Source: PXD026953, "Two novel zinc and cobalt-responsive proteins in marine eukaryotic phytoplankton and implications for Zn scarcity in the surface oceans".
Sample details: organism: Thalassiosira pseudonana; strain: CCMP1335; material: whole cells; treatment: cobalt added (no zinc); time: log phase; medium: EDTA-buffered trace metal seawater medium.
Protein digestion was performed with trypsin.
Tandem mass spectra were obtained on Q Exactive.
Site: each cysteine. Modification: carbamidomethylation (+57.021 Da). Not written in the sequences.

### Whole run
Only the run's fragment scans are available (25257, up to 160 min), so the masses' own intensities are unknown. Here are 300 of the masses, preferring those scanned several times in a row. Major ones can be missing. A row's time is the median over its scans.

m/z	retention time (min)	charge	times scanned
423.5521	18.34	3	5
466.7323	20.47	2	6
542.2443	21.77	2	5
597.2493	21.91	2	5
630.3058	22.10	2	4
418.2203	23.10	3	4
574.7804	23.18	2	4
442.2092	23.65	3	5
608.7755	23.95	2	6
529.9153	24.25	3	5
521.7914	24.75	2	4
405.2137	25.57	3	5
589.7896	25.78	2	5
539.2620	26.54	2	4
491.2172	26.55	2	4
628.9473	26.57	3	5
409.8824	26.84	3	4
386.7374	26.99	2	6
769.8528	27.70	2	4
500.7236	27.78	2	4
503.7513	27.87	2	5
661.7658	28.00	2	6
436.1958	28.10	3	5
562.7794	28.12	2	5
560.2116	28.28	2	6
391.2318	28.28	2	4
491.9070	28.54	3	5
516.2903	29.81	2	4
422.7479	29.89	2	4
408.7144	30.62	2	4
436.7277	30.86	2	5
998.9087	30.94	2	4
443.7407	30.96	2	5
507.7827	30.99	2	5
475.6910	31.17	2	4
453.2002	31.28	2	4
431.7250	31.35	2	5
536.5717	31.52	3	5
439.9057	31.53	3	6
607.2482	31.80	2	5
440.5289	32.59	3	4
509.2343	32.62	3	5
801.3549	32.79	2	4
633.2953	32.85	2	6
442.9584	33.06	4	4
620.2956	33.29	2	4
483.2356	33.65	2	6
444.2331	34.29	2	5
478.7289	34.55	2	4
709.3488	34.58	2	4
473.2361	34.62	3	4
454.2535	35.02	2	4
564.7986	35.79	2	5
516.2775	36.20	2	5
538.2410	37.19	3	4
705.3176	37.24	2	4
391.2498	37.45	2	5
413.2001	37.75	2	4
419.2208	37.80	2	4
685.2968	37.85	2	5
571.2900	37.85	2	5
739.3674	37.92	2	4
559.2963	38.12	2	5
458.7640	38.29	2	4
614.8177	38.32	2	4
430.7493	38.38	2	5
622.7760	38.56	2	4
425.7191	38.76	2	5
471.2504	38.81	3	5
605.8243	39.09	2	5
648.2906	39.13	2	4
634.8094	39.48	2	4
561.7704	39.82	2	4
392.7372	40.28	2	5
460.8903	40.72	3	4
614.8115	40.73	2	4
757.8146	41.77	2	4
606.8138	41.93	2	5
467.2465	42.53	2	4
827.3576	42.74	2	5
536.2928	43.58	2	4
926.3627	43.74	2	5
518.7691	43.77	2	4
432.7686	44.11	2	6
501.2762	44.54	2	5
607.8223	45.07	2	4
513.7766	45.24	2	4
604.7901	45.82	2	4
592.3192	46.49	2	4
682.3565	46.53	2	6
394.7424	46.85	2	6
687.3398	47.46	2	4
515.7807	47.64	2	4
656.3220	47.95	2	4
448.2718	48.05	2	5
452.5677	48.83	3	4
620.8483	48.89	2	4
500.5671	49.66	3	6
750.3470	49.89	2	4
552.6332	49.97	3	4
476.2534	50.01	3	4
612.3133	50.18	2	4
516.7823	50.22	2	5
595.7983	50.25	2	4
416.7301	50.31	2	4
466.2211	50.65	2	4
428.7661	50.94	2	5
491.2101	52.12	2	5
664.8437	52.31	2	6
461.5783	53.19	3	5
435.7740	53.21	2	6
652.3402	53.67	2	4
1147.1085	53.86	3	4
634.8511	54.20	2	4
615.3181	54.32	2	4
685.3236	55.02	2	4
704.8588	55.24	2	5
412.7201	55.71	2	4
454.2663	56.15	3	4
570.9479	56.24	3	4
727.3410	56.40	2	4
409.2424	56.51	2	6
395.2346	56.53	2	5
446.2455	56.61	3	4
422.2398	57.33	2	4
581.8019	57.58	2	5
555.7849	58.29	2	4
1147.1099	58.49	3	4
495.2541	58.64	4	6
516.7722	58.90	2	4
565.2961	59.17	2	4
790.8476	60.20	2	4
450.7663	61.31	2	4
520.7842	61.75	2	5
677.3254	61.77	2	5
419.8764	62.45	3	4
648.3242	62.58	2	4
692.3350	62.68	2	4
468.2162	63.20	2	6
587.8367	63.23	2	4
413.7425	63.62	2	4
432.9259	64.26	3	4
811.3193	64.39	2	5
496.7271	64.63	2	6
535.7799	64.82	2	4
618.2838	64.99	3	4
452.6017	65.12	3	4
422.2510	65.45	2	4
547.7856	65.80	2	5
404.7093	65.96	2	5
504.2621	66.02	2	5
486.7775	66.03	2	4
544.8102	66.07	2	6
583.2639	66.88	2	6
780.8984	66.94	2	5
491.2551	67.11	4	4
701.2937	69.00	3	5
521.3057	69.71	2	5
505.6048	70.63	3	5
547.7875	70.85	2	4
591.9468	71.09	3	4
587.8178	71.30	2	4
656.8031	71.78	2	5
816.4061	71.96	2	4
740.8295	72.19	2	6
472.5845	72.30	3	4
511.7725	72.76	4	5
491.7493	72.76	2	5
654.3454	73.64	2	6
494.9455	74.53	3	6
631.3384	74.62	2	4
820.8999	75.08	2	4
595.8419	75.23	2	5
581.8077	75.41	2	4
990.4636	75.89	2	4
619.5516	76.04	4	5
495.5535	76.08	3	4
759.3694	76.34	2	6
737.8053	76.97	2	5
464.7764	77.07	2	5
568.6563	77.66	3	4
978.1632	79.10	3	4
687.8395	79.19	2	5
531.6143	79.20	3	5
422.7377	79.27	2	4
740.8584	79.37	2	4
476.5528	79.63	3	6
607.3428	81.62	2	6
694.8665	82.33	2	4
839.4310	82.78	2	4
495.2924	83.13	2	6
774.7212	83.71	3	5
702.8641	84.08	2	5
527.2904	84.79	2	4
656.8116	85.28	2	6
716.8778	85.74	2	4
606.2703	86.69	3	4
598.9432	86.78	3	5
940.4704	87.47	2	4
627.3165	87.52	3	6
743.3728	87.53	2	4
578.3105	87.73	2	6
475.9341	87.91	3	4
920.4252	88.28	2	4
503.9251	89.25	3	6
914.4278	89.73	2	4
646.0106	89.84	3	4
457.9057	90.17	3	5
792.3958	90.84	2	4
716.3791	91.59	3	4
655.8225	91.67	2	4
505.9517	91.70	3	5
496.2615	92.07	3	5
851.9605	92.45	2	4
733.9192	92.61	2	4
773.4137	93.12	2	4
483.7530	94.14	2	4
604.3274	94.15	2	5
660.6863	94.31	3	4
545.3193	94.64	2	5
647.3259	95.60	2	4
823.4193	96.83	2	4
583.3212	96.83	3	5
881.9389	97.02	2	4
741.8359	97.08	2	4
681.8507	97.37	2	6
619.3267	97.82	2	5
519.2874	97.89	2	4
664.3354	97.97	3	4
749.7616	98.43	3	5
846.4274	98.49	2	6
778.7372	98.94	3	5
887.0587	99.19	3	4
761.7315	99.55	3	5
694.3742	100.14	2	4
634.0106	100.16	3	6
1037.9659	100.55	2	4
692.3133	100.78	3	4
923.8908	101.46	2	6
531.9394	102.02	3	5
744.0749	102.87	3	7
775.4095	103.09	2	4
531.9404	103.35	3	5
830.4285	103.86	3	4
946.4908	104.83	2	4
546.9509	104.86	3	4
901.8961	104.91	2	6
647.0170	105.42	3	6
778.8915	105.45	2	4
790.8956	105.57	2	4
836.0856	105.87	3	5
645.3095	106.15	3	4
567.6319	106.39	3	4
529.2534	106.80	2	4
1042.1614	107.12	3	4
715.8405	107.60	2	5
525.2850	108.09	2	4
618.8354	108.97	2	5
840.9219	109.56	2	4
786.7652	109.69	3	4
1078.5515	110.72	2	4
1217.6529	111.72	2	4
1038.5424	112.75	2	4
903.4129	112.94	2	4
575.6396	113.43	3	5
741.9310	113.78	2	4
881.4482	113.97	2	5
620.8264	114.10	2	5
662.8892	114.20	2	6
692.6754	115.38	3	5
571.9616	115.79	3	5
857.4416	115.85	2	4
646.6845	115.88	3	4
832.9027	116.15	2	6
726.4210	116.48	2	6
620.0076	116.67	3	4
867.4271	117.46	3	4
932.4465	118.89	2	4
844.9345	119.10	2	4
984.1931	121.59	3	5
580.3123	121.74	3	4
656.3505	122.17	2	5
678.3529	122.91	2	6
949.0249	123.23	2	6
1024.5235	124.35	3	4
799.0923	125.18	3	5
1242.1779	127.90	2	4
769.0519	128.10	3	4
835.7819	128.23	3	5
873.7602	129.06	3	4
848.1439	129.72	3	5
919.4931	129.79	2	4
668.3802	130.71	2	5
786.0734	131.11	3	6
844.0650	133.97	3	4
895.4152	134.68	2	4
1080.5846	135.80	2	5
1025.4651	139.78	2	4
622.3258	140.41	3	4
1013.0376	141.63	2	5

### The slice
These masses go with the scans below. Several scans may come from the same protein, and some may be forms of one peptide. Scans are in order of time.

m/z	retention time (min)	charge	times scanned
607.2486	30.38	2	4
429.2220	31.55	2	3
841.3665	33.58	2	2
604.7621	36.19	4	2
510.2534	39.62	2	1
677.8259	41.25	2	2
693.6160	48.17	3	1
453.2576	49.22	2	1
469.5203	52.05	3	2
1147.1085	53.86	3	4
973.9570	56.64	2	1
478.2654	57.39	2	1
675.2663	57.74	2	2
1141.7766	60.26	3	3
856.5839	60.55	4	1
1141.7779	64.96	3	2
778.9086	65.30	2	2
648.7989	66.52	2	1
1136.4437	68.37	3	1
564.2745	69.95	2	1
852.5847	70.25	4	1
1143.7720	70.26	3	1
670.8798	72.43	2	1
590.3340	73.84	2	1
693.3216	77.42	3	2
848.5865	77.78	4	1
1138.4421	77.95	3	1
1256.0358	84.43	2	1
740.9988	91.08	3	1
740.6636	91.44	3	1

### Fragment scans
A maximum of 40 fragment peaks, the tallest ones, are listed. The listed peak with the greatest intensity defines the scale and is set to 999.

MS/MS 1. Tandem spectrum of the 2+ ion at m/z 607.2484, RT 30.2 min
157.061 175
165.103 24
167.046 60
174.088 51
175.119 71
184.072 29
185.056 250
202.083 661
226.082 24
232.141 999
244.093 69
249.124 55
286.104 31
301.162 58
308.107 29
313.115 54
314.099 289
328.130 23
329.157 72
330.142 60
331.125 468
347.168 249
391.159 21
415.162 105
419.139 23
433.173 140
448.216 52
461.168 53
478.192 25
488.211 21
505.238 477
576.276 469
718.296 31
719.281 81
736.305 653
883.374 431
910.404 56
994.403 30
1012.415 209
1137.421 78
Call: SNEFCAGTDGR
Confidence: 99%
Source protein: Kazal-like domain-containing protein (THAPSDRAFT_23813, B8C788, Thalassiosira pseudonana)
What each peak is:
- y1, 175.119
- y2, 232.141
- y3, 347.168
- y4, 448.216
- y5, 505.238
- y6, 576.276
- y7, 736.305
- y8, 883.374
- y9, 1012.415
- b2, 202.083
- b3, 331.125
- b4, 478.192
- y3-18, 329.157
- y3-17, 330.142
- y5-17, 488.211
- y7-18, 718.296
- y7-17, 719.281
- y9-18, 994.403
- b2-18, 184.072
- b2-17, 185.056
- b3-18, 313.115
- b3-17, 314.099
- b4-17, 461.168
- a2, 174.088
- internal NE-18, 226.082
- internal NE, 244.093
- internal FC, 308.107
- internal NEF, 391.159

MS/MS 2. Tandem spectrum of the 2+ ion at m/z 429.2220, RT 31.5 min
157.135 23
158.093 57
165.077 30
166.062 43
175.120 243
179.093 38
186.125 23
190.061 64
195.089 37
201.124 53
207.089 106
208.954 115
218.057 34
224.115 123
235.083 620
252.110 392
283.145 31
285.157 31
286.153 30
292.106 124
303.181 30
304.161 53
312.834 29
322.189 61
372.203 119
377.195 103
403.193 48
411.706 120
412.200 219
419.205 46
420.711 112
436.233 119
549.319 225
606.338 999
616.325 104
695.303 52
Call: NHGINFR
Confidence: 99%
Source protein: Ribulose bisphosphate carboxylase large chain (rbcL, A0T0N6, Thalassiosira pseudonana)
What each peak is:
- y1, 175.120
- y2, 322.189
- y3, 436.233
- y4, 549.319
- y5, 606.338
- y6(2+), 372.203
- b2, 252.110
- y1-17, 158.093
- y3-17, 419.205
- b2-17, 235.083
- b3-17, 292.106
- a2, 224.115
- parent-17(2+), 420.711
- internal HG, 195.089
- internal GIN, 285.157

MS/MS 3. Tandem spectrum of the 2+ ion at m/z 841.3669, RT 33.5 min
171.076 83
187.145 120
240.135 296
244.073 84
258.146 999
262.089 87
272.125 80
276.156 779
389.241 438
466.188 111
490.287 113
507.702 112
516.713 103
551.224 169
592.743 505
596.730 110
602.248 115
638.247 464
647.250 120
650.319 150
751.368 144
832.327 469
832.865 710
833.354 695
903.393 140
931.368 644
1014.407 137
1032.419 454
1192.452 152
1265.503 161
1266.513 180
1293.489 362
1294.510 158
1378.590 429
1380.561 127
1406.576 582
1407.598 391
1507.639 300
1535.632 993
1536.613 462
Call: CGNNDRDVTCTLEK
Confidence: 90%
Source protein: Kazal-like domain-containing protein (THAPSDRAFT_23813, B8C788, Thalassiosira pseudonana)
What each peak is:
- y2, 276.156
- y3, 389.241
- y4, 490.287
- y5, 650.319
- y6, 751.368
- b8, 931.368
- b8(2+), 466.188
- b9, 1032.419
- b9(2+), 516.713
- b10, 1192.452
- b10(2+), 596.730
- b11, 1293.489
- b11(2+), 647.250
- b12, 1406.576
- b13, 1535.632
- y2-18, 258.146
- b9-18, 1014.407
- b9-18(2+), 507.702
- b11-18(2+), 638.247
- a11, 1265.503
- a12, 1378.590
- parent-17(2+), 832.865
- a11+i, 1266.513

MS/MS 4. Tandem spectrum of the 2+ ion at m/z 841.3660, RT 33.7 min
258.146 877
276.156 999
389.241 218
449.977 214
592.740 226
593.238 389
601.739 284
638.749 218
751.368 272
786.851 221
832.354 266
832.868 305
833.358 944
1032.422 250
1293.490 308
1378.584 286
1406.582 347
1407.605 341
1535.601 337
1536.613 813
The same precursor as scan 3 and at about the same time. Shared peaks include scan 3's b9, b11, b12, y2, y3 and y6.
Call: CGNNDRDVTCTLEK
Confidence: 90%
Source protein: Kazal-like domain-containing protein (THAPSDRAFT_23813, B8C788, Thalassiosira pseudonana)
What each peak is:
- y2, 276.156
- y3, 389.241
- y6, 751.368
- b9, 1032.422
- b11, 1293.490
- b12, 1406.582
- y2-18, 258.146
- a12, 1378.584

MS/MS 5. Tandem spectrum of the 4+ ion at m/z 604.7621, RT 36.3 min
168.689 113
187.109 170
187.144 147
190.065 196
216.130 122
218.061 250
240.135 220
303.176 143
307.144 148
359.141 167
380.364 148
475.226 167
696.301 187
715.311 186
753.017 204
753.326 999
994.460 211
Call: CGNNDRDVTCTLEKGGSASSCK
Confidence: 60%
Source protein: Kazal-like domain-containing protein (THAPSDRAFT_23813, B8C788, Thalassiosira pseudonana), if the peptide is right
What each peak is:
- y2, 307.144
- y7, 696.301
- y8, 753.326
- b2, 218.061
- b6(2+), 359.141
- a2, 190.065

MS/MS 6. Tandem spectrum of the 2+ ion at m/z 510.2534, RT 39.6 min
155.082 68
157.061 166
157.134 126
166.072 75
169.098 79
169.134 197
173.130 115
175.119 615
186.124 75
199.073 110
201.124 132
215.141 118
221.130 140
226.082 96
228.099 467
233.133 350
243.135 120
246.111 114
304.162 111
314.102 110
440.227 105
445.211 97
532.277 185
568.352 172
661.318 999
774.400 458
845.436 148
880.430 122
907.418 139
Call: SSAIEEVER
Confidence: 99%
Source protein: J domain-containing protein (THAPSDRAFT_23697, B8C6J4, Thalassiosira pseudonana)
What each peak is:
- y1, 175.119
- y2, 304.162
- y4, 532.277
- y5, 661.318
- y6, 774.400
- y7, 845.436
- b3, 246.111
- b2-18, 157.061
- b3-18, 228.099
- internal IE-28, 215.141
- internal IE, 243.135

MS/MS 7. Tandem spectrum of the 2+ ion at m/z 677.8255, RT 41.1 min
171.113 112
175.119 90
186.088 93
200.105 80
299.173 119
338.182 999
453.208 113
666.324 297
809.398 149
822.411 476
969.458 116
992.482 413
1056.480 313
Call: VAQSM[Oxidation]GVNVDYR
Confidence: 99%
Source protein: Kazal-like domain-containing protein (THAPSDRAFT_23813, B8C788, Thalassiosira pseudonana)
What each peak is:
- y1, 175.119
- y2, 338.182
- y3, 453.208
- y5, 666.324
- y7, 822.411
- y8, 969.458
- y9, 1056.480
- b2, 171.113
- b3, 299.173
- y9-64, 992.482
- internal AQ, 200.105

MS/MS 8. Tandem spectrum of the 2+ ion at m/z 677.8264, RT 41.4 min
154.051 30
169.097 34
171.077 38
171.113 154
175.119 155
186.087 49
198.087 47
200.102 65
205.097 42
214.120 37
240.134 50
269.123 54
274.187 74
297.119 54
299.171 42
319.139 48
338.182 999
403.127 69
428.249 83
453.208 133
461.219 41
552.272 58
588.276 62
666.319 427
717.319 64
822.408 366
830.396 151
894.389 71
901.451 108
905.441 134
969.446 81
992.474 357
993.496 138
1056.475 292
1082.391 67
The same precursor as scan 7 and at about the same time. Recurring here: that scan's b3, y1, y2, y3, y5, y7, y8 and y9.
Call: VAQSM[Oxidation]GVNVDYR
Confidence: 99%
Source protein: Kazal-like domain-containing protein (THAPSDRAFT_23813, B8C788, Thalassiosira pseudonana)
What each peak is:
- y1, 175.119
- y2, 338.182
- y3, 453.208
- y4, 552.272
- y5, 666.319
- y7, 822.408
- y8, 969.446
- y9, 1056.475
- b2, 171.113
- b3, 299.171
- y8-64, 905.441
- y9-64, 992.474
- internal AQ, 200.102
- internal VN, 214.120

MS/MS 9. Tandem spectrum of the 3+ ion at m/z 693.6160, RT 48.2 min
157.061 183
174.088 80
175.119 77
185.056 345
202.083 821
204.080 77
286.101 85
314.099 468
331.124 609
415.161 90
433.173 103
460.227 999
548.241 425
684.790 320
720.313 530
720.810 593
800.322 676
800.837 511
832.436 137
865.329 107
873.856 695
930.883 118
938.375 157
Call: SNEFCAGTDGRCFDGGNGR selected as M+2
Confidence: 90%
Source protein: Kazal-like domain-containing protein (THAPSDRAFT_23813, B8C788, Thalassiosira pseudonana)
What each peak is:
- y1, 175.119
- y5, 460.227
- y10(2+), 548.241
- y13(2+), 684.790
- y14(2+), 720.313
- y15(2+), 800.322
- y16(2+), 873.856
- y17(2+), 938.375
- b2, 202.083
- b3, 331.124
- y8-17, 865.329
- b2-17, 185.056
- b3-17, 314.099
- a2, 174.088
- y14(2+)+i, 720.810

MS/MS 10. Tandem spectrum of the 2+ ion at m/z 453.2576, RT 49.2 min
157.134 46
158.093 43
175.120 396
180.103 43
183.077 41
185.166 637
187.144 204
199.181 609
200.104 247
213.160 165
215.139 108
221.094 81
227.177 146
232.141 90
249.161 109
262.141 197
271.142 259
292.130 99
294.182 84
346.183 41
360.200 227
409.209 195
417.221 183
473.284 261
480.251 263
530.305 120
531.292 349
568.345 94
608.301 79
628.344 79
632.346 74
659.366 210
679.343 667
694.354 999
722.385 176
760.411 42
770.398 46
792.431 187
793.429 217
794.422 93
Call: IIAQAFDK
Confidence: 99%
Source protein: Uncharacterized protein (THAPSDRAFT_6610, B8C4T7, Thalassiosira pseudonana)
What each peak is:
- y2, 262.141
- y3, 409.209
- y4, 480.251
- y5, 608.301
- y6, 679.343
- y7, 792.431
- b2, 227.177
- a2, 199.181
- internal AQA, 271.142

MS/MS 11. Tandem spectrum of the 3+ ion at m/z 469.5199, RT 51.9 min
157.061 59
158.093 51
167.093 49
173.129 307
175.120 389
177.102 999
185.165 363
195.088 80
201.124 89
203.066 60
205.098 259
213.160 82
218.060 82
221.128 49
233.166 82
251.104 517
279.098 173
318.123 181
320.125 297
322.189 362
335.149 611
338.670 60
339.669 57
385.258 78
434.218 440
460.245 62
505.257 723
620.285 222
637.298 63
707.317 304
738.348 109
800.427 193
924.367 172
Call: GFDYGCSDAVCR
Confidence: 99%
Source protein: Kazal-like domain-containing protein (THAPSDRAFT_23813, B8C788, Thalassiosira pseudonana)
What each peak is:
- y1, 175.120
- y2, 335.149
- y3, 434.218
- y4, 505.257
- y5, 620.285
- y6, 707.317
- y8, 924.367
- b2, 205.098
- b3, 320.125
- y1-17, 158.093
- y2-17, 318.123
- a2, 177.102
- internal SD, 203.066
- internal GC, 218.060
- internal DY-28, 251.104
- internal DY, 279.098

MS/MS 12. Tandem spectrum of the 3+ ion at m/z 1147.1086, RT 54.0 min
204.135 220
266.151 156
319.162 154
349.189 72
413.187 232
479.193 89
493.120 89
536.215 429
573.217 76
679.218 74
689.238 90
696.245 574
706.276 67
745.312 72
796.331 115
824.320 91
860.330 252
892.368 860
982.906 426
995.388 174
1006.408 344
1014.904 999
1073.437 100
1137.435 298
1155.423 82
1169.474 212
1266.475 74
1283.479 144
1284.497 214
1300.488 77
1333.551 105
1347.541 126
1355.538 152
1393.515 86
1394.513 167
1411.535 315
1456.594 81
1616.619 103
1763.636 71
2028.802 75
Call: IATDM[Dioxidation]MEGNCQQPPAM[Oxidation]CTADYNPVCGCDGK
Confidence: 40%
Not ruled out: IATDMM[Dioxidation]EGNCQQPPAM[Oxidation]CTADYNPVCGCDGK (prob. 40%)
Source protein: Kazal-like domain-containing protein (THAPSDRAFT_23813, B8C788, Thalassiosira pseudonana)
What each peak is for the first candidate:
- y2, 204.135
- y3, 319.162
- y4, 479.193
- y5, 536.215
- y6, 696.245
- y8, 892.368
- y9, 1006.408
- y10, 1169.474
- y11, 1284.497
- y12, 1355.538
- y13, 1456.594
- y14, 1616.619
- y18, 2028.802
- y18(2+), 1014.904
- b7, 824.320
- b9, 995.388
- b10, 1155.423
- b11, 1283.479
- b12, 1411.535
- y6-17, 679.218
- y18-64(2+), 982.906
- b12-18, 1393.515
- b12-17, 1394.513
- internal PPA, 266.151
- internal PPAM[Oxidation], 413.187
- internal CGCD, 493.120
- internal PPAM[Oxidation]C, 573.217
- internal PVCGCD, 689.238

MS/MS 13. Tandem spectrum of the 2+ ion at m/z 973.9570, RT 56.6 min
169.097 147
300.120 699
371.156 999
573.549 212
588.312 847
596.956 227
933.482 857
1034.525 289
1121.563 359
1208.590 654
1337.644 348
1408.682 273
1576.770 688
Call: APSDPAAESSTPTFPTTGGR
Confidence: 90%
Source protein: Peptidase S54 rhomboid domain-containing protein (THAPSDRAFT_20582, B8BST0, Thalassiosira pseudonana)
What each peak is:
- y6, 588.312
- y9, 933.482
- y10, 1034.525
- y11, 1121.563
- y12, 1208.590
- y13, 1337.644
- y14, 1408.682
- y16, 1576.770
- b2, 169.097
- b4, 371.156
- internal PSD, 300.120

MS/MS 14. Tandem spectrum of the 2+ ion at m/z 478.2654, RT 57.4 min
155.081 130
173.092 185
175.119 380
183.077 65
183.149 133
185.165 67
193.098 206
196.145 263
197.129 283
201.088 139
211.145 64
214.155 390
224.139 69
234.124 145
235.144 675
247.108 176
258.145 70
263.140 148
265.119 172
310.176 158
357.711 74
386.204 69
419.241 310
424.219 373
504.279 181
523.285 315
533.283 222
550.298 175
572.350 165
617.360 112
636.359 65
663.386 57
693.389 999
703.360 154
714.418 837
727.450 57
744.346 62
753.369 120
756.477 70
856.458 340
Call: VYGIVGGYK
Confidence: 99%
Source protein: 6-phosphofructokinase (PFK1, B8BQP1, Thalassiosira pseudonana)
What each peak is:
- y2, 310.176
- y4, 424.219
- y5, 523.285
- y7, 693.389
- y8, 856.458
- b2, 263.140
- a2, 235.144

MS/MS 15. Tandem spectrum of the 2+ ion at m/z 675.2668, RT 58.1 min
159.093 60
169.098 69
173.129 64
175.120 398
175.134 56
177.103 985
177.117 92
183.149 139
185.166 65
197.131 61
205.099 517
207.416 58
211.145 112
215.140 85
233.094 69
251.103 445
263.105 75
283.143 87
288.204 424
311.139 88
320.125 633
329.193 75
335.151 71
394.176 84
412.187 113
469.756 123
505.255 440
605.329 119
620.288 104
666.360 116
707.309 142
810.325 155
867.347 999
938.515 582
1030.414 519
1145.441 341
Against scan 11, this peptide measures about 57.02 Da lighter. Recurring here: that scan's y1, y2, y4, y5 and y6. Moved by the same mass: that scan's b3 to 263.105 (b2 here), y8 to 867.347 (y7 here).
Call: FDYGCSDAVCR
Confidence: 70%
Not ruled out: FDGYCSDAVCR (prob. 25%)
Source protein: Kazal-like domain-containing protein (THAPSDRAFT_23813, B8C788, Thalassiosira pseudonana), if the peptide is right
What each peak is for the first candidate:
- y1, 175.120
- y2, 335.151
- y4, 505.255
- y5, 620.288
- y6, 707.309
- y7, 867.347
- b2, 263.105

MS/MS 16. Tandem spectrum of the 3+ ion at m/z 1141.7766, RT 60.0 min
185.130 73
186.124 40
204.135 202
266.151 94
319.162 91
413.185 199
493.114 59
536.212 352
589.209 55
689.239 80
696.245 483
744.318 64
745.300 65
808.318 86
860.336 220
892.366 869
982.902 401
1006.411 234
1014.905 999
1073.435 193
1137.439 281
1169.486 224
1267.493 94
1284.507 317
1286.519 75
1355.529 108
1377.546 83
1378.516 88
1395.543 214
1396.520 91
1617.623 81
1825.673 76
Call: IATDM[Oxidation]MEGNCQQPPAM[Oxidation]CTADYNPVCGCDGK
Confidence: 45%
Not ruled out: IATDMM[Oxidation]EGNCQQPPAM[Oxidation]CTADYNPVCGCDGK (prob. 45%)
Source protein: Kazal-like domain-containing protein (THAPSDRAFT_23813, B8C788, Thalassiosira pseudonana)
What each peak is for the first candidate:
- y2, 204.135
- y3, 319.162
- y5, 536.212
- y6, 696.245
- y8, 892.366
- y9, 1006.411
- y10, 1169.486
- y11, 1284.507
- y12, 1355.529
- y18(2+), 1014.905
- b2, 185.130
- b7, 808.318
- b11, 1267.493
- b12, 1395.543
- y2-18, 186.124
- y18-64(2+), 982.902
- b12-18, 1377.546
- b12-17, 1378.516
- internal PPA, 266.151
- internal PPAM[Oxidation], 413.185
- internal PVCGCD, 689.239

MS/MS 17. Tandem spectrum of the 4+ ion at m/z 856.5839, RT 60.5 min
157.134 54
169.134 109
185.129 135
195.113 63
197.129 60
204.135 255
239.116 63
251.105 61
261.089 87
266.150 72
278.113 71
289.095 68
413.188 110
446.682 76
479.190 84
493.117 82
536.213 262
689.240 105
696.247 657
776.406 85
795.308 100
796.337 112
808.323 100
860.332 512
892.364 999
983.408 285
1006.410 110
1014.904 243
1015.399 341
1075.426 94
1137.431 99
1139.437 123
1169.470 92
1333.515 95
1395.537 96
Call: IATDM[Oxidation]MEGNCQQPPAM[Oxidation]CTADYNPVCGCDGK
Confidence: 45%
Not ruled out: IATDMM[Oxidation]EGNCQQPPAM[Oxidation]CTADYNPVCGCDGK (prob. 45%)
Source protein: Kazal-like domain-containing protein (THAPSDRAFT_23813, B8C788, Thalassiosira pseudonana)
What each peak is for the first candidate:
- y2, 204.135
- y4, 479.190
- y5, 536.213
- y6, 696.247
- y7, 795.308
- y8, 892.364
- y8(2+), 446.682
- y9, 1006.410
- y10, 1169.470
- y18(2+), 1014.904
- b2, 185.129
- b7, 808.323
- b10, 1139.437
- b12, 1395.537
- b10-64, 1075.426
- a2, 157.134
- internal PV-28, 169.134
- internal PP, 195.113
- internal PV, 197.129
- internal ME, 261.089
- internal PPA, 266.150
- internal YN, 278.113
- internal CQ, 289.095
- internal PPAM[Oxidation], 413.188
- internal CGCD, 493.117
- internal PVCGCD, 689.240
- y18(2+)+i, 1015.399

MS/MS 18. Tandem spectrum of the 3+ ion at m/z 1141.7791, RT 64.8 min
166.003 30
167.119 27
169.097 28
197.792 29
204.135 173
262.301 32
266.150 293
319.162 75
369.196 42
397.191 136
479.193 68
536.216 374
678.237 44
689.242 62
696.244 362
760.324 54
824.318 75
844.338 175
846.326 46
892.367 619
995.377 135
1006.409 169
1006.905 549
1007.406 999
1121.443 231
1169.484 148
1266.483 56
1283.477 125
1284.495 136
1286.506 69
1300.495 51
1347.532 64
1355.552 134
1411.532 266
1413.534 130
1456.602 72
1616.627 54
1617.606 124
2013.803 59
Call: IATDM[Oxidation]M[Oxidation]EGNCQQPPAMCTADYNPVCGCDGK
Confidence: 99%
Source protein: Kazal-like domain-containing protein (THAPSDRAFT_23813, B8C788, Thalassiosira pseudonana)
What each peak is:
- y2, 204.135
- y3, 319.162
- y4, 479.193
- y5, 536.216
- y6, 696.244
- y8, 892.367
- y9, 1006.409
- y10, 1169.484
- y11, 1284.495
- y12, 1355.552
- y13, 1456.602
- y14, 1616.627
- y18(2+), 1006.905
- y23(2+), 1300.495
- b7, 824.318
- b9, 995.377
- b11, 1283.477
- b12, 1411.532
- y6-18, 678.237
- y11-18, 1266.483
- b2-18, 167.119
- b7-64, 760.324
- b12-64, 1347.532
- internal PA, 169.097
- internal PPA, 266.150
- internal PPAM, 397.191
- internal PVCGCD, 689.242
- y18(2+)+i, 1007.406

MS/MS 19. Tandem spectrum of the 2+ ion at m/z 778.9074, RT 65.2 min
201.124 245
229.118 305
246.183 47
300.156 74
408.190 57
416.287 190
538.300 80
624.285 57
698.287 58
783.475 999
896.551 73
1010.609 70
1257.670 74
Call: VEASCNLPNGVGIVK
Confidence: 99%
Source protein: 6-phosphofructokinase (PFK1, B8BQP1, Thalassiosira pseudonana)
What each peak is:
- y2, 246.183
- y4, 416.287
- y8, 783.475
- y9, 896.551
- y10, 1010.609
- y12, 1257.670
- b2, 229.118
- b3, 300.156
- a2, 201.124
- internal PNGVGI, 538.300

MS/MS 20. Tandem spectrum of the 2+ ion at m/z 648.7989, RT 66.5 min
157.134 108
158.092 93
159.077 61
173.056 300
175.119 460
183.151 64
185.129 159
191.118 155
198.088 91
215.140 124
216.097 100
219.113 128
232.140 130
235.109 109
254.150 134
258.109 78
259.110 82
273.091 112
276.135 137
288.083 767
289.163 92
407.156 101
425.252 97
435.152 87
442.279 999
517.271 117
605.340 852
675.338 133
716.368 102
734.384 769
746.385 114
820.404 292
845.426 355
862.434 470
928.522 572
Call: DGDFQEYPLGR
Confidence: 99%
Source protein: Thioredoxin domain-containing protein (THAPSDRAFT_33929, B8BZ99, Thalassiosira pseudonana)
What each peak is:
- y1, 175.119
- y2, 232.140
- y4, 442.279
- y5, 605.340
- y6, 734.384
- b2, 173.056
- b3, 288.083
- b4, 435.152
- y1-17, 158.092
- y4-17, 425.252
- y6-18, 716.368
- a4, 407.156
- internal QE, 258.109
- internal FQ, 276.135

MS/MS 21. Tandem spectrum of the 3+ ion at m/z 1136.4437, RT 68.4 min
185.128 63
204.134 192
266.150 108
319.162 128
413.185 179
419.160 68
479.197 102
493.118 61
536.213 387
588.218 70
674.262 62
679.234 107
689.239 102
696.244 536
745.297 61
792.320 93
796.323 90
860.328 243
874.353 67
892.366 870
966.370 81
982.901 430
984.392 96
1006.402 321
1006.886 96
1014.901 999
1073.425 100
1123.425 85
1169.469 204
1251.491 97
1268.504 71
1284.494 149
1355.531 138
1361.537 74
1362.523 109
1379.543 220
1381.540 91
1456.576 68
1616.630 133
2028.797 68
Relative to scan 18, this peptide measures about 16.01 Da lighter. Shared peaks include that scan's y6, y8, y9, y10, y11, y12, y13 and y14.
Call: IATDMMEGNCQQPPAM[Oxidation]CTADYNPVCGCDGK
Confidence: 99%
Source protein: Kazal-like domain-containing protein (THAPSDRAFT_23813, B8C788, Thalassiosira pseudonana)
What each peak is:
- y2, 204.134
- y3, 319.162
- y4, 479.197
- y5, 536.213
- y6, 696.244
- y8, 892.366
- y9, 1006.402
- y10, 1169.469
- y11, 1284.494
- y12, 1355.531
- y13, 1456.576
- y14, 1616.630
- y17(2+), 966.370
- y18, 2028.797
- y18(2+), 1014.901
- b2, 185.128
- b7, 792.320
- b10, 1123.425
- b11, 1251.491
- b12, 1379.543
- y8-18, 874.353
- y18-64(2+), 982.901
- b12-18, 1361.537
- b12-17, 1362.523
- internal PPA, 266.150
- internal PPAM[Oxidation], 413.185
- internal ATDM, 419.160
- internal CGCD, 493.118
- internal PPAM[Oxidation]CT, 674.262
- internal PVCGCD, 689.239

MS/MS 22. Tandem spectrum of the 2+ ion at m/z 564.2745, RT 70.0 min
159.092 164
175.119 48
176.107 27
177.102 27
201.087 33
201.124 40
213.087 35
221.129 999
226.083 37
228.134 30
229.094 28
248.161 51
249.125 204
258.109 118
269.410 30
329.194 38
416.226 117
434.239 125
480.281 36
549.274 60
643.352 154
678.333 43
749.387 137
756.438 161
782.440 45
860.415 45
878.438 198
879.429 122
Call: no peptide assigned

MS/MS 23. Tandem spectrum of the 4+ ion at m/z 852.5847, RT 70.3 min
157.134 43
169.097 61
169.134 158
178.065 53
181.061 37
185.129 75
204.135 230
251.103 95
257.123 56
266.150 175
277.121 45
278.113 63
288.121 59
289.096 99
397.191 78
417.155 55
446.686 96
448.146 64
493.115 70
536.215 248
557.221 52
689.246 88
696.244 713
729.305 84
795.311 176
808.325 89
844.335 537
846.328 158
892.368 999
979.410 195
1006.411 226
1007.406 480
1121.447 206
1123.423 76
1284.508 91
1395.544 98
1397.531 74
Call: IATDM[Oxidation]MEGNCQQPPAMCTADYNPVCGCDGK
Confidence: 40%
Not ruled out: IATDMM[Oxidation]EGNCQQPPAMCTADYNPVCGCDGK (prob. 40%); IATDMMEGNCQQPPAM[Oxidation]CTADYNPVCGCDGK (prob. 10%)
Source protein: Kazal-like domain-containing protein (THAPSDRAFT_23813, B8C788, Thalassiosira pseudonana)
What each peak is for the first candidate:
- y2, 204.135
- y5, 536.215
- y6, 696.244
- y7, 795.311
- y8, 892.368
- y8(2+), 446.686
- y9, 1006.411
- y11, 1284.508
- b2, 185.129
- b7, 808.325
- b12, 1395.544
- a2, 157.134
- internal PA, 169.097
- internal QQ, 257.123
- internal PPA, 266.150
- internal YN, 278.113
- internal ATD, 288.121
- internal CQ, 289.096
- internal PPAM, 397.191
- internal CQQ, 417.155
- internal CGCD, 493.115
- internal PPAMC, 557.221

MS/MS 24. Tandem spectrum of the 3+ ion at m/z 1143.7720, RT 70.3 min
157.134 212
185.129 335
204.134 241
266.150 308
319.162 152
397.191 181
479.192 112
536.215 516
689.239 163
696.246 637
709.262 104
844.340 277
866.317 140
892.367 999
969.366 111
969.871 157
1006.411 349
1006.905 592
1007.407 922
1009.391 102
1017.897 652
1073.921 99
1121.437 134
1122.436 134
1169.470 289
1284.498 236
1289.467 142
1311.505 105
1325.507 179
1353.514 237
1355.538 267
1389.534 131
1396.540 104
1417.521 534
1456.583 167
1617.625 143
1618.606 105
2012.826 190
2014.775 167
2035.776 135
Call: IATDMM[Oxidation]EGNCQQPPAMCTADYNPVCGCDGK with a sodium ion in place of a proton (+21.982 Da); the site is not settled
Confidence: 20%
Not ruled out: IATDM[Oxidation]MEGNCQQPPAMCTADYNPVCGCDGK with a sodium ion in place of a proton (+21.982 Da) (unlocalised) (prob. 20%)
Source protein: Kazal-like domain-containing protein (THAPSDRAFT_23813, B8C788, Thalassiosira pseudonana), if the peptide is right
What each peak is for the first candidate:
- y2, 204.134
- y3, 319.162
- y4, 479.192
- y5, 536.215
- y6, 696.246
- y8, 892.367
- y9, 1006.411
- y10, 1169.470
- y11, 1284.498
- y12, 1355.538
- y13, 1456.583
- y18(2+), 1006.905
- b2, 185.129
- b11, 1289.467
- b12, 1417.521
- b12-64, 1353.514
- a2, 157.134
- parent-64(3+), 1122.436
- internal PPA, 266.150
- internal PPAM, 397.191
- internal PVCGCD, 689.239
- y18(2+)+i, 1007.407

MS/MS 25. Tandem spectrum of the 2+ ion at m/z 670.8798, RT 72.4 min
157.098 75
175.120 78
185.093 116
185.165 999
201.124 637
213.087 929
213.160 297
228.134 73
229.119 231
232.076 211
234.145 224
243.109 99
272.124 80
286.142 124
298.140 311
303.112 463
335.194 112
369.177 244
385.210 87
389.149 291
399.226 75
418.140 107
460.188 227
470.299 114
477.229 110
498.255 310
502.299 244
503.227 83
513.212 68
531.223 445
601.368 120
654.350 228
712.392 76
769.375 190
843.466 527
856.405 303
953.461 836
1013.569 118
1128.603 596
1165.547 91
Call: LVDGINQVANAVK
Confidence: 99%
Source protein: Uncharacterized protein (THAPSDRAFT_6610, B8C4T7, Thalassiosira pseudonana)
What each peak is:
- y5, 502.299
- y6, 601.368
- y8, 843.466
- y10, 1013.569
- y11, 1128.603
- b2, 213.160
- b4, 385.210
- a2, 185.165
- internal VDG, 272.124
- internal DGI, 286.142

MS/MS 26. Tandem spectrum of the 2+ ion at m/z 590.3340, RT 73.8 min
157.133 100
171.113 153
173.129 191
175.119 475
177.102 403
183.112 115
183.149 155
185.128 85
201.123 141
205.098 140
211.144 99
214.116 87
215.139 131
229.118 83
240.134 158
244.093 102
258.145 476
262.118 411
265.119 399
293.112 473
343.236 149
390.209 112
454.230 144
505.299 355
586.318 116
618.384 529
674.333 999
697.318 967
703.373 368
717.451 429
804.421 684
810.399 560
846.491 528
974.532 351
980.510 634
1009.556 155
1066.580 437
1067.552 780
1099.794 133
Call: LGYEVLSTAVK
Confidence: 99%
Source protein: PABS domain-containing protein (THAPSDRAFT_264237, B8CCU2, Thalassiosira pseudonana)
What each peak is:
- y5, 505.299
- y6, 618.384
- y7, 717.451
- y8, 846.491
- y9, 1009.556
- y10, 1066.580
- b2, 171.113

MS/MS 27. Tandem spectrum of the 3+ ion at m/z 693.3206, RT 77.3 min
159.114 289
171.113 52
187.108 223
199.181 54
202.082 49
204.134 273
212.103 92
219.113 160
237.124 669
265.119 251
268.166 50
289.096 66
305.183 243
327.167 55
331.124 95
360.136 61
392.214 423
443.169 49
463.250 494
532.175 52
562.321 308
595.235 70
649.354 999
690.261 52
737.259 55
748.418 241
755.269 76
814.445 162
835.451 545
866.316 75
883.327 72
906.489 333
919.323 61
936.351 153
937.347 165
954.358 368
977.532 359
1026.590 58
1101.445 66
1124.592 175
Call: TYSNECQAFAASVSVASTGK
Confidence: 99%
Source protein: Kazal-like domain-containing protein (THAPSDRAFT_23813, B8C788, Thalassiosira pseudonana)
What each peak is:
- y2, 204.134
- y3, 305.183
- y4, 392.214
- y5, 463.250
- y6, 562.321
- y7, 649.354
- y8, 748.418
- y9, 835.451
- y10, 906.489
- y11, 977.532
- y12, 1124.592
- b2, 265.119
- b5, 595.235
- b6, 755.269
- b7, 883.327
- b8, 954.358
- b9, 1101.445
- y2-17, 187.108
- b6-18, 737.259
- b8-18, 936.351
- b8-17, 937.347
- a2, 237.124
- internal VA, 171.113
- internal SN, 202.082
- internal AF, 219.113
- internal CQ, 289.096
- internal SNE, 331.124
- internal CQA, 360.136

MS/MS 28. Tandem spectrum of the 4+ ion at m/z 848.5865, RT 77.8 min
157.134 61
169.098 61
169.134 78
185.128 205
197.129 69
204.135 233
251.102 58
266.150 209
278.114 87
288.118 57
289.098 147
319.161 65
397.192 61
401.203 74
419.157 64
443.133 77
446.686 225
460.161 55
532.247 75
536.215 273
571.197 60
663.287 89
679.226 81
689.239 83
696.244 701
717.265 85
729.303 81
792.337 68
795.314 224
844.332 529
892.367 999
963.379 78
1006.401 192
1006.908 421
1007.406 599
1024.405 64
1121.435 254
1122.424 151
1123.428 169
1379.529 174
Relative to scan 21, this peptide measures about 15.99 Da lighter. Recurring here: that scan's b10, b12, y2, y3, y5, y6, y8 and y9. Moved by the same mass, divided by the ion's charge: that scan's y18(2+) to 1006.908.
Call: IATDMMEGNCQQPPAMCTADYNPVCGCDGK
Confidence: 98%
Source protein: Kazal-like domain-containing protein (THAPSDRAFT_23813, B8C788, Thalassiosira pseudonana)
What each peak is:
- y2, 204.135
- y3, 319.161
- y5, 536.215
- y6, 696.244
- y7, 795.314
- y8, 892.367
- y8(2+), 446.686
- y9, 1006.401
- y18(2+), 1006.908
- b2, 185.128
- b4, 401.203
- b5, 532.247
- b6, 663.287
- b7, 792.337
- b10, 1123.428
- b12, 1379.529
- y6-17, 679.226
- a2, 157.134
- parent-17(4+), 844.332
- internal PA, 169.098
- internal PV-28, 169.134
- internal PV, 197.129
- internal PPA, 266.150
- internal YN, 278.114
- internal ATD, 288.118
- internal CQ, 289.098
- internal PPAM, 397.192
- internal ATDM, 419.157
- internal GNCQ, 460.161
- internal PVCGCD, 689.239
- y18(2+)+i, 1007.406

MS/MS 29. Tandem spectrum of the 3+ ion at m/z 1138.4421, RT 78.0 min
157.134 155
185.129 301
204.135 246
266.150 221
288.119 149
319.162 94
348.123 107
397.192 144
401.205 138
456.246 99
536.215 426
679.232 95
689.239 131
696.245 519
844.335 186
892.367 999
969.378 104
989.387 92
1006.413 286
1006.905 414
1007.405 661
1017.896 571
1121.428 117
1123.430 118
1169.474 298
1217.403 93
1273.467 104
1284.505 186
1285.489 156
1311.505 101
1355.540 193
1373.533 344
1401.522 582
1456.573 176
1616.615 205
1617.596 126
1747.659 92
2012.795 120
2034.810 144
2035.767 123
Call: none found

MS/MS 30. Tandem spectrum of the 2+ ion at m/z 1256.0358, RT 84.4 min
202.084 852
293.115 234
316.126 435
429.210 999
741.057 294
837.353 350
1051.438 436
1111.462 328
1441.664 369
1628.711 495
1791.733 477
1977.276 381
Call: NSNLYEYGEFSGVIDSNDCAEK
Confidence: 60%
Source protein: Kazal-like domain-containing protein (THAPSDRAFT_23813, B8C788, Thalassiosira pseudonana), if the peptide is right
What each peak is:
- y9, 1051.438
- b2, 202.084
- b3, 316.126
- b4, 429.210
- internal YE, 293.115

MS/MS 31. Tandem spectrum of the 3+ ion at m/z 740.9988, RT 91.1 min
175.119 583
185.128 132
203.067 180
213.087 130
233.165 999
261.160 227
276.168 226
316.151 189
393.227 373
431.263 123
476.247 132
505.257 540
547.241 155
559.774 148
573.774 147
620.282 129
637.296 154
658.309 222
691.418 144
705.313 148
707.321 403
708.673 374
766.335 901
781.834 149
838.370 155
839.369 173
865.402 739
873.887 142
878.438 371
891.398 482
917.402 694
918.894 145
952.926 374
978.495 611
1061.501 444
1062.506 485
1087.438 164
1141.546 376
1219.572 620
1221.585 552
Call: SDLASALRGFDYGCSDAVCR selected as M+1
Confidence: 99%
Source protein: Kazal-like domain-containing protein (THAPSDRAFT_23813, B8C788, Thalassiosira pseudonana)
What each peak is:
- y1, 175.119
- y4, 505.257
- y5, 620.282
- y6, 707.321
- y9, 1087.438
- y13(2+), 781.834
- y14(2+), 838.370
- y15(2+), 873.887
- y16(2+), 917.402
- y17(2+), 952.926
- b2, 203.067
- b3, 316.151

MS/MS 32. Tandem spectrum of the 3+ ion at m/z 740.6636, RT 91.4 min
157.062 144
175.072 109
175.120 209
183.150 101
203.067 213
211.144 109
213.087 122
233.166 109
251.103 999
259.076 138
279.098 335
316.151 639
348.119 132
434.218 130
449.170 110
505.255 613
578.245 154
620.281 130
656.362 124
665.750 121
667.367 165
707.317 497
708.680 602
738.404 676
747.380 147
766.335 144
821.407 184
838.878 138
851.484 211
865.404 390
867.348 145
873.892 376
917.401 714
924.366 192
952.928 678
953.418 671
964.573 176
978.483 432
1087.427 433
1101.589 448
Relative to scan 11, this peptide measures about 813.43 Da heavier. Shared peaks include scan 11's y1, y3, y4, y5, y6 and y8.
Call: SDLASALRGFDYGCSDAVCR
Confidence: 99%
Source protein: Kazal-like domain-containing protein (THAPSDRAFT_23813, B8C788, Thalassiosira pseudonana)
What each peak is:
- y1, 175.120
- y3, 434.218
- y4, 505.255
- y5, 620.281
- y6, 707.317
- y7, 867.348
- y8, 924.366
- y9, 1087.427
- y15(2+), 873.892
- y16(2+), 917.401
- y17(2+), 952.928
- b2, 203.067
- b3, 316.151
- a2, 175.072
- internal DY-28, 251.103
- internal DY, 279.098

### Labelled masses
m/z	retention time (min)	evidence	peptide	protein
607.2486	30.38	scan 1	SNEFCAGTDGR	Kazal-like domain-containing protein (B8C788)
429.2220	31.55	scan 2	NHGINFR	rbcL
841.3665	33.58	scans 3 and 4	CGNNDRDVTCTLEK	Kazal-like domain-containing protein (B8C788)
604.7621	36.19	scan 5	CGNNDRDVTCTLEKGGSASSCK (uncertain)	Kazal-like domain-containing protein (B8C788), if the peptide is right
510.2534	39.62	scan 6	SSAIEEVER	J domain-containing protein (B8C6J4)
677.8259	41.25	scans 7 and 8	VAQSM[Oxidation]GVNVDYR	Kazal-like domain-containing protein (B8C788)
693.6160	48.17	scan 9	SNEFCAGTDGRCFDGGNGR selected as M+2	Kazal-like domain-containing protein (B8C788)
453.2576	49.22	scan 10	IIAQAFDK	Uncharacterized protein (B8C4T7)
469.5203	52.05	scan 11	GFDYGCSDAVCR	Kazal-like domain-containing protein (B8C788)
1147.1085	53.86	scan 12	IATDM[Dioxidation]MEGNCQQPPAM[Oxidation]CTADYNPVCGCDGK (site uncertain)	Kazal-like domain-containing protein (B8C788)
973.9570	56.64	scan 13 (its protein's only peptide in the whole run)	APSDPAAESSTPTFPTTGGR	Peptidase S54 rhomboid domain-containing protein (B8BST0) (rests on one peptide)
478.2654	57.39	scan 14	VYGIVGGYK	PFK1
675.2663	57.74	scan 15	FDYGCSDAVCR (uncertain)	Kazal-like domain-containing protein (B8C788), if the peptide is right
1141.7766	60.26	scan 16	IATDM[Oxidation]MEGNCQQPPAM[Oxidation]CTADYNPVCGCDGK (site uncertain)	Kazal-like domain-containing protein (B8C788)
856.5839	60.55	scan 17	IATDM[Oxidation]MEGNCQQPPAM[Oxidation]CTADYNPVCGCDGK (site uncertain)	Kazal-like domain-containing protein (B8C788)
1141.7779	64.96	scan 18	IATDM[Oxidation]M[Oxidation]EGNCQQPPAMCTADYNPVCGCDGK	Kazal-like domain-containing protein (B8C788)
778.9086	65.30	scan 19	VEASCNLPNGVGIVK	PFK1
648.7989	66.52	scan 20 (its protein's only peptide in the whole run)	DGDFQEYPLGR	Thioredoxin domain-containing protein (B8BZ99) (rests on one peptide)
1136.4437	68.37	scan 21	IATDMMEGNCQQPPAM[Oxidation]CTADYNPVCGCDGK	Kazal-like domain-containing protein (B8C788)
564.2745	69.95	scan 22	unlabelled	-
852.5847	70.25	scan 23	IATDM[Oxidation]MEGNCQQPPAMCTADYNPVCGCDGK (site uncertain)	Kazal-like domain-containing protein (B8C788)
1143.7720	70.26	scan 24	IATDMM[Oxidation]EGNCQQPPAMCTADYNPVCGCDGK + a sodium ion in place of a proton (+21.982 Da) (site open) (only a guess)	Kazal-like domain-containing protein (B8C788), if the peptide is right
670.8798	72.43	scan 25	LVDGINQVANAVK	Uncharacterized protein (B8C4T7)
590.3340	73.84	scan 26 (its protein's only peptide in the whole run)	LGYEVLSTAVK	PABS domain-containing protein (B8CCU2) (rests on one peptide)
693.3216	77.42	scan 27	TYSNECQAFAASVSVASTGK	Kazal-like domain-containing protein (B8C788)
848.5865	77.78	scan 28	IATDMMEGNCQQPPAMCTADYNPVCGCDGK	Kazal-like domain-containing protein (B8C788)
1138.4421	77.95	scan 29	unlabelled	-
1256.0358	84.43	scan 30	NSNLYEYGEFSGVIDSNDCAEK (uncertain)	Kazal-like domain-containing protein (B8C788), if the peptide is right
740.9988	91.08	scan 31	SDLASALRGFDYGCSDAVCR selected as M+1	Kazal-like domain-containing protein (B8C788)
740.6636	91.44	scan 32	SDLASALRGFDYGCSDAVCR	Kazal-like domain-containing protein (B8C788)

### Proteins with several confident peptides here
- Scans 1, 3, 4, 7, 8, 9, 11, 12, 16, 17, 18, 21, 23, 27, 28, 31 and 32: 8 peptides of Kazal-like domain-containing protein (THAPSDRAFT_23813, B8C788, Thalassiosira pseudonana). These scans cover residues 55-118, 127-145, 173-184 and 252-271 of its 326 residues. Scans 5, 15, 24 and 30 may belong here too.
- Scans 10 and 25: 2 peptides of Uncharacterized protein (THAPSDRAFT_6610, B8C4T7, Thalassiosira pseudonana). These scans cover residues 53-65 and 197-204 of its 590 residues.
- Scans 14 and 19: 2 peptides of 6-phosphofructokinase (PFK1, B8BQP1, Thalassiosira pseudonana). These scans cover residues 52-60 and 176-190 of its 394 residues.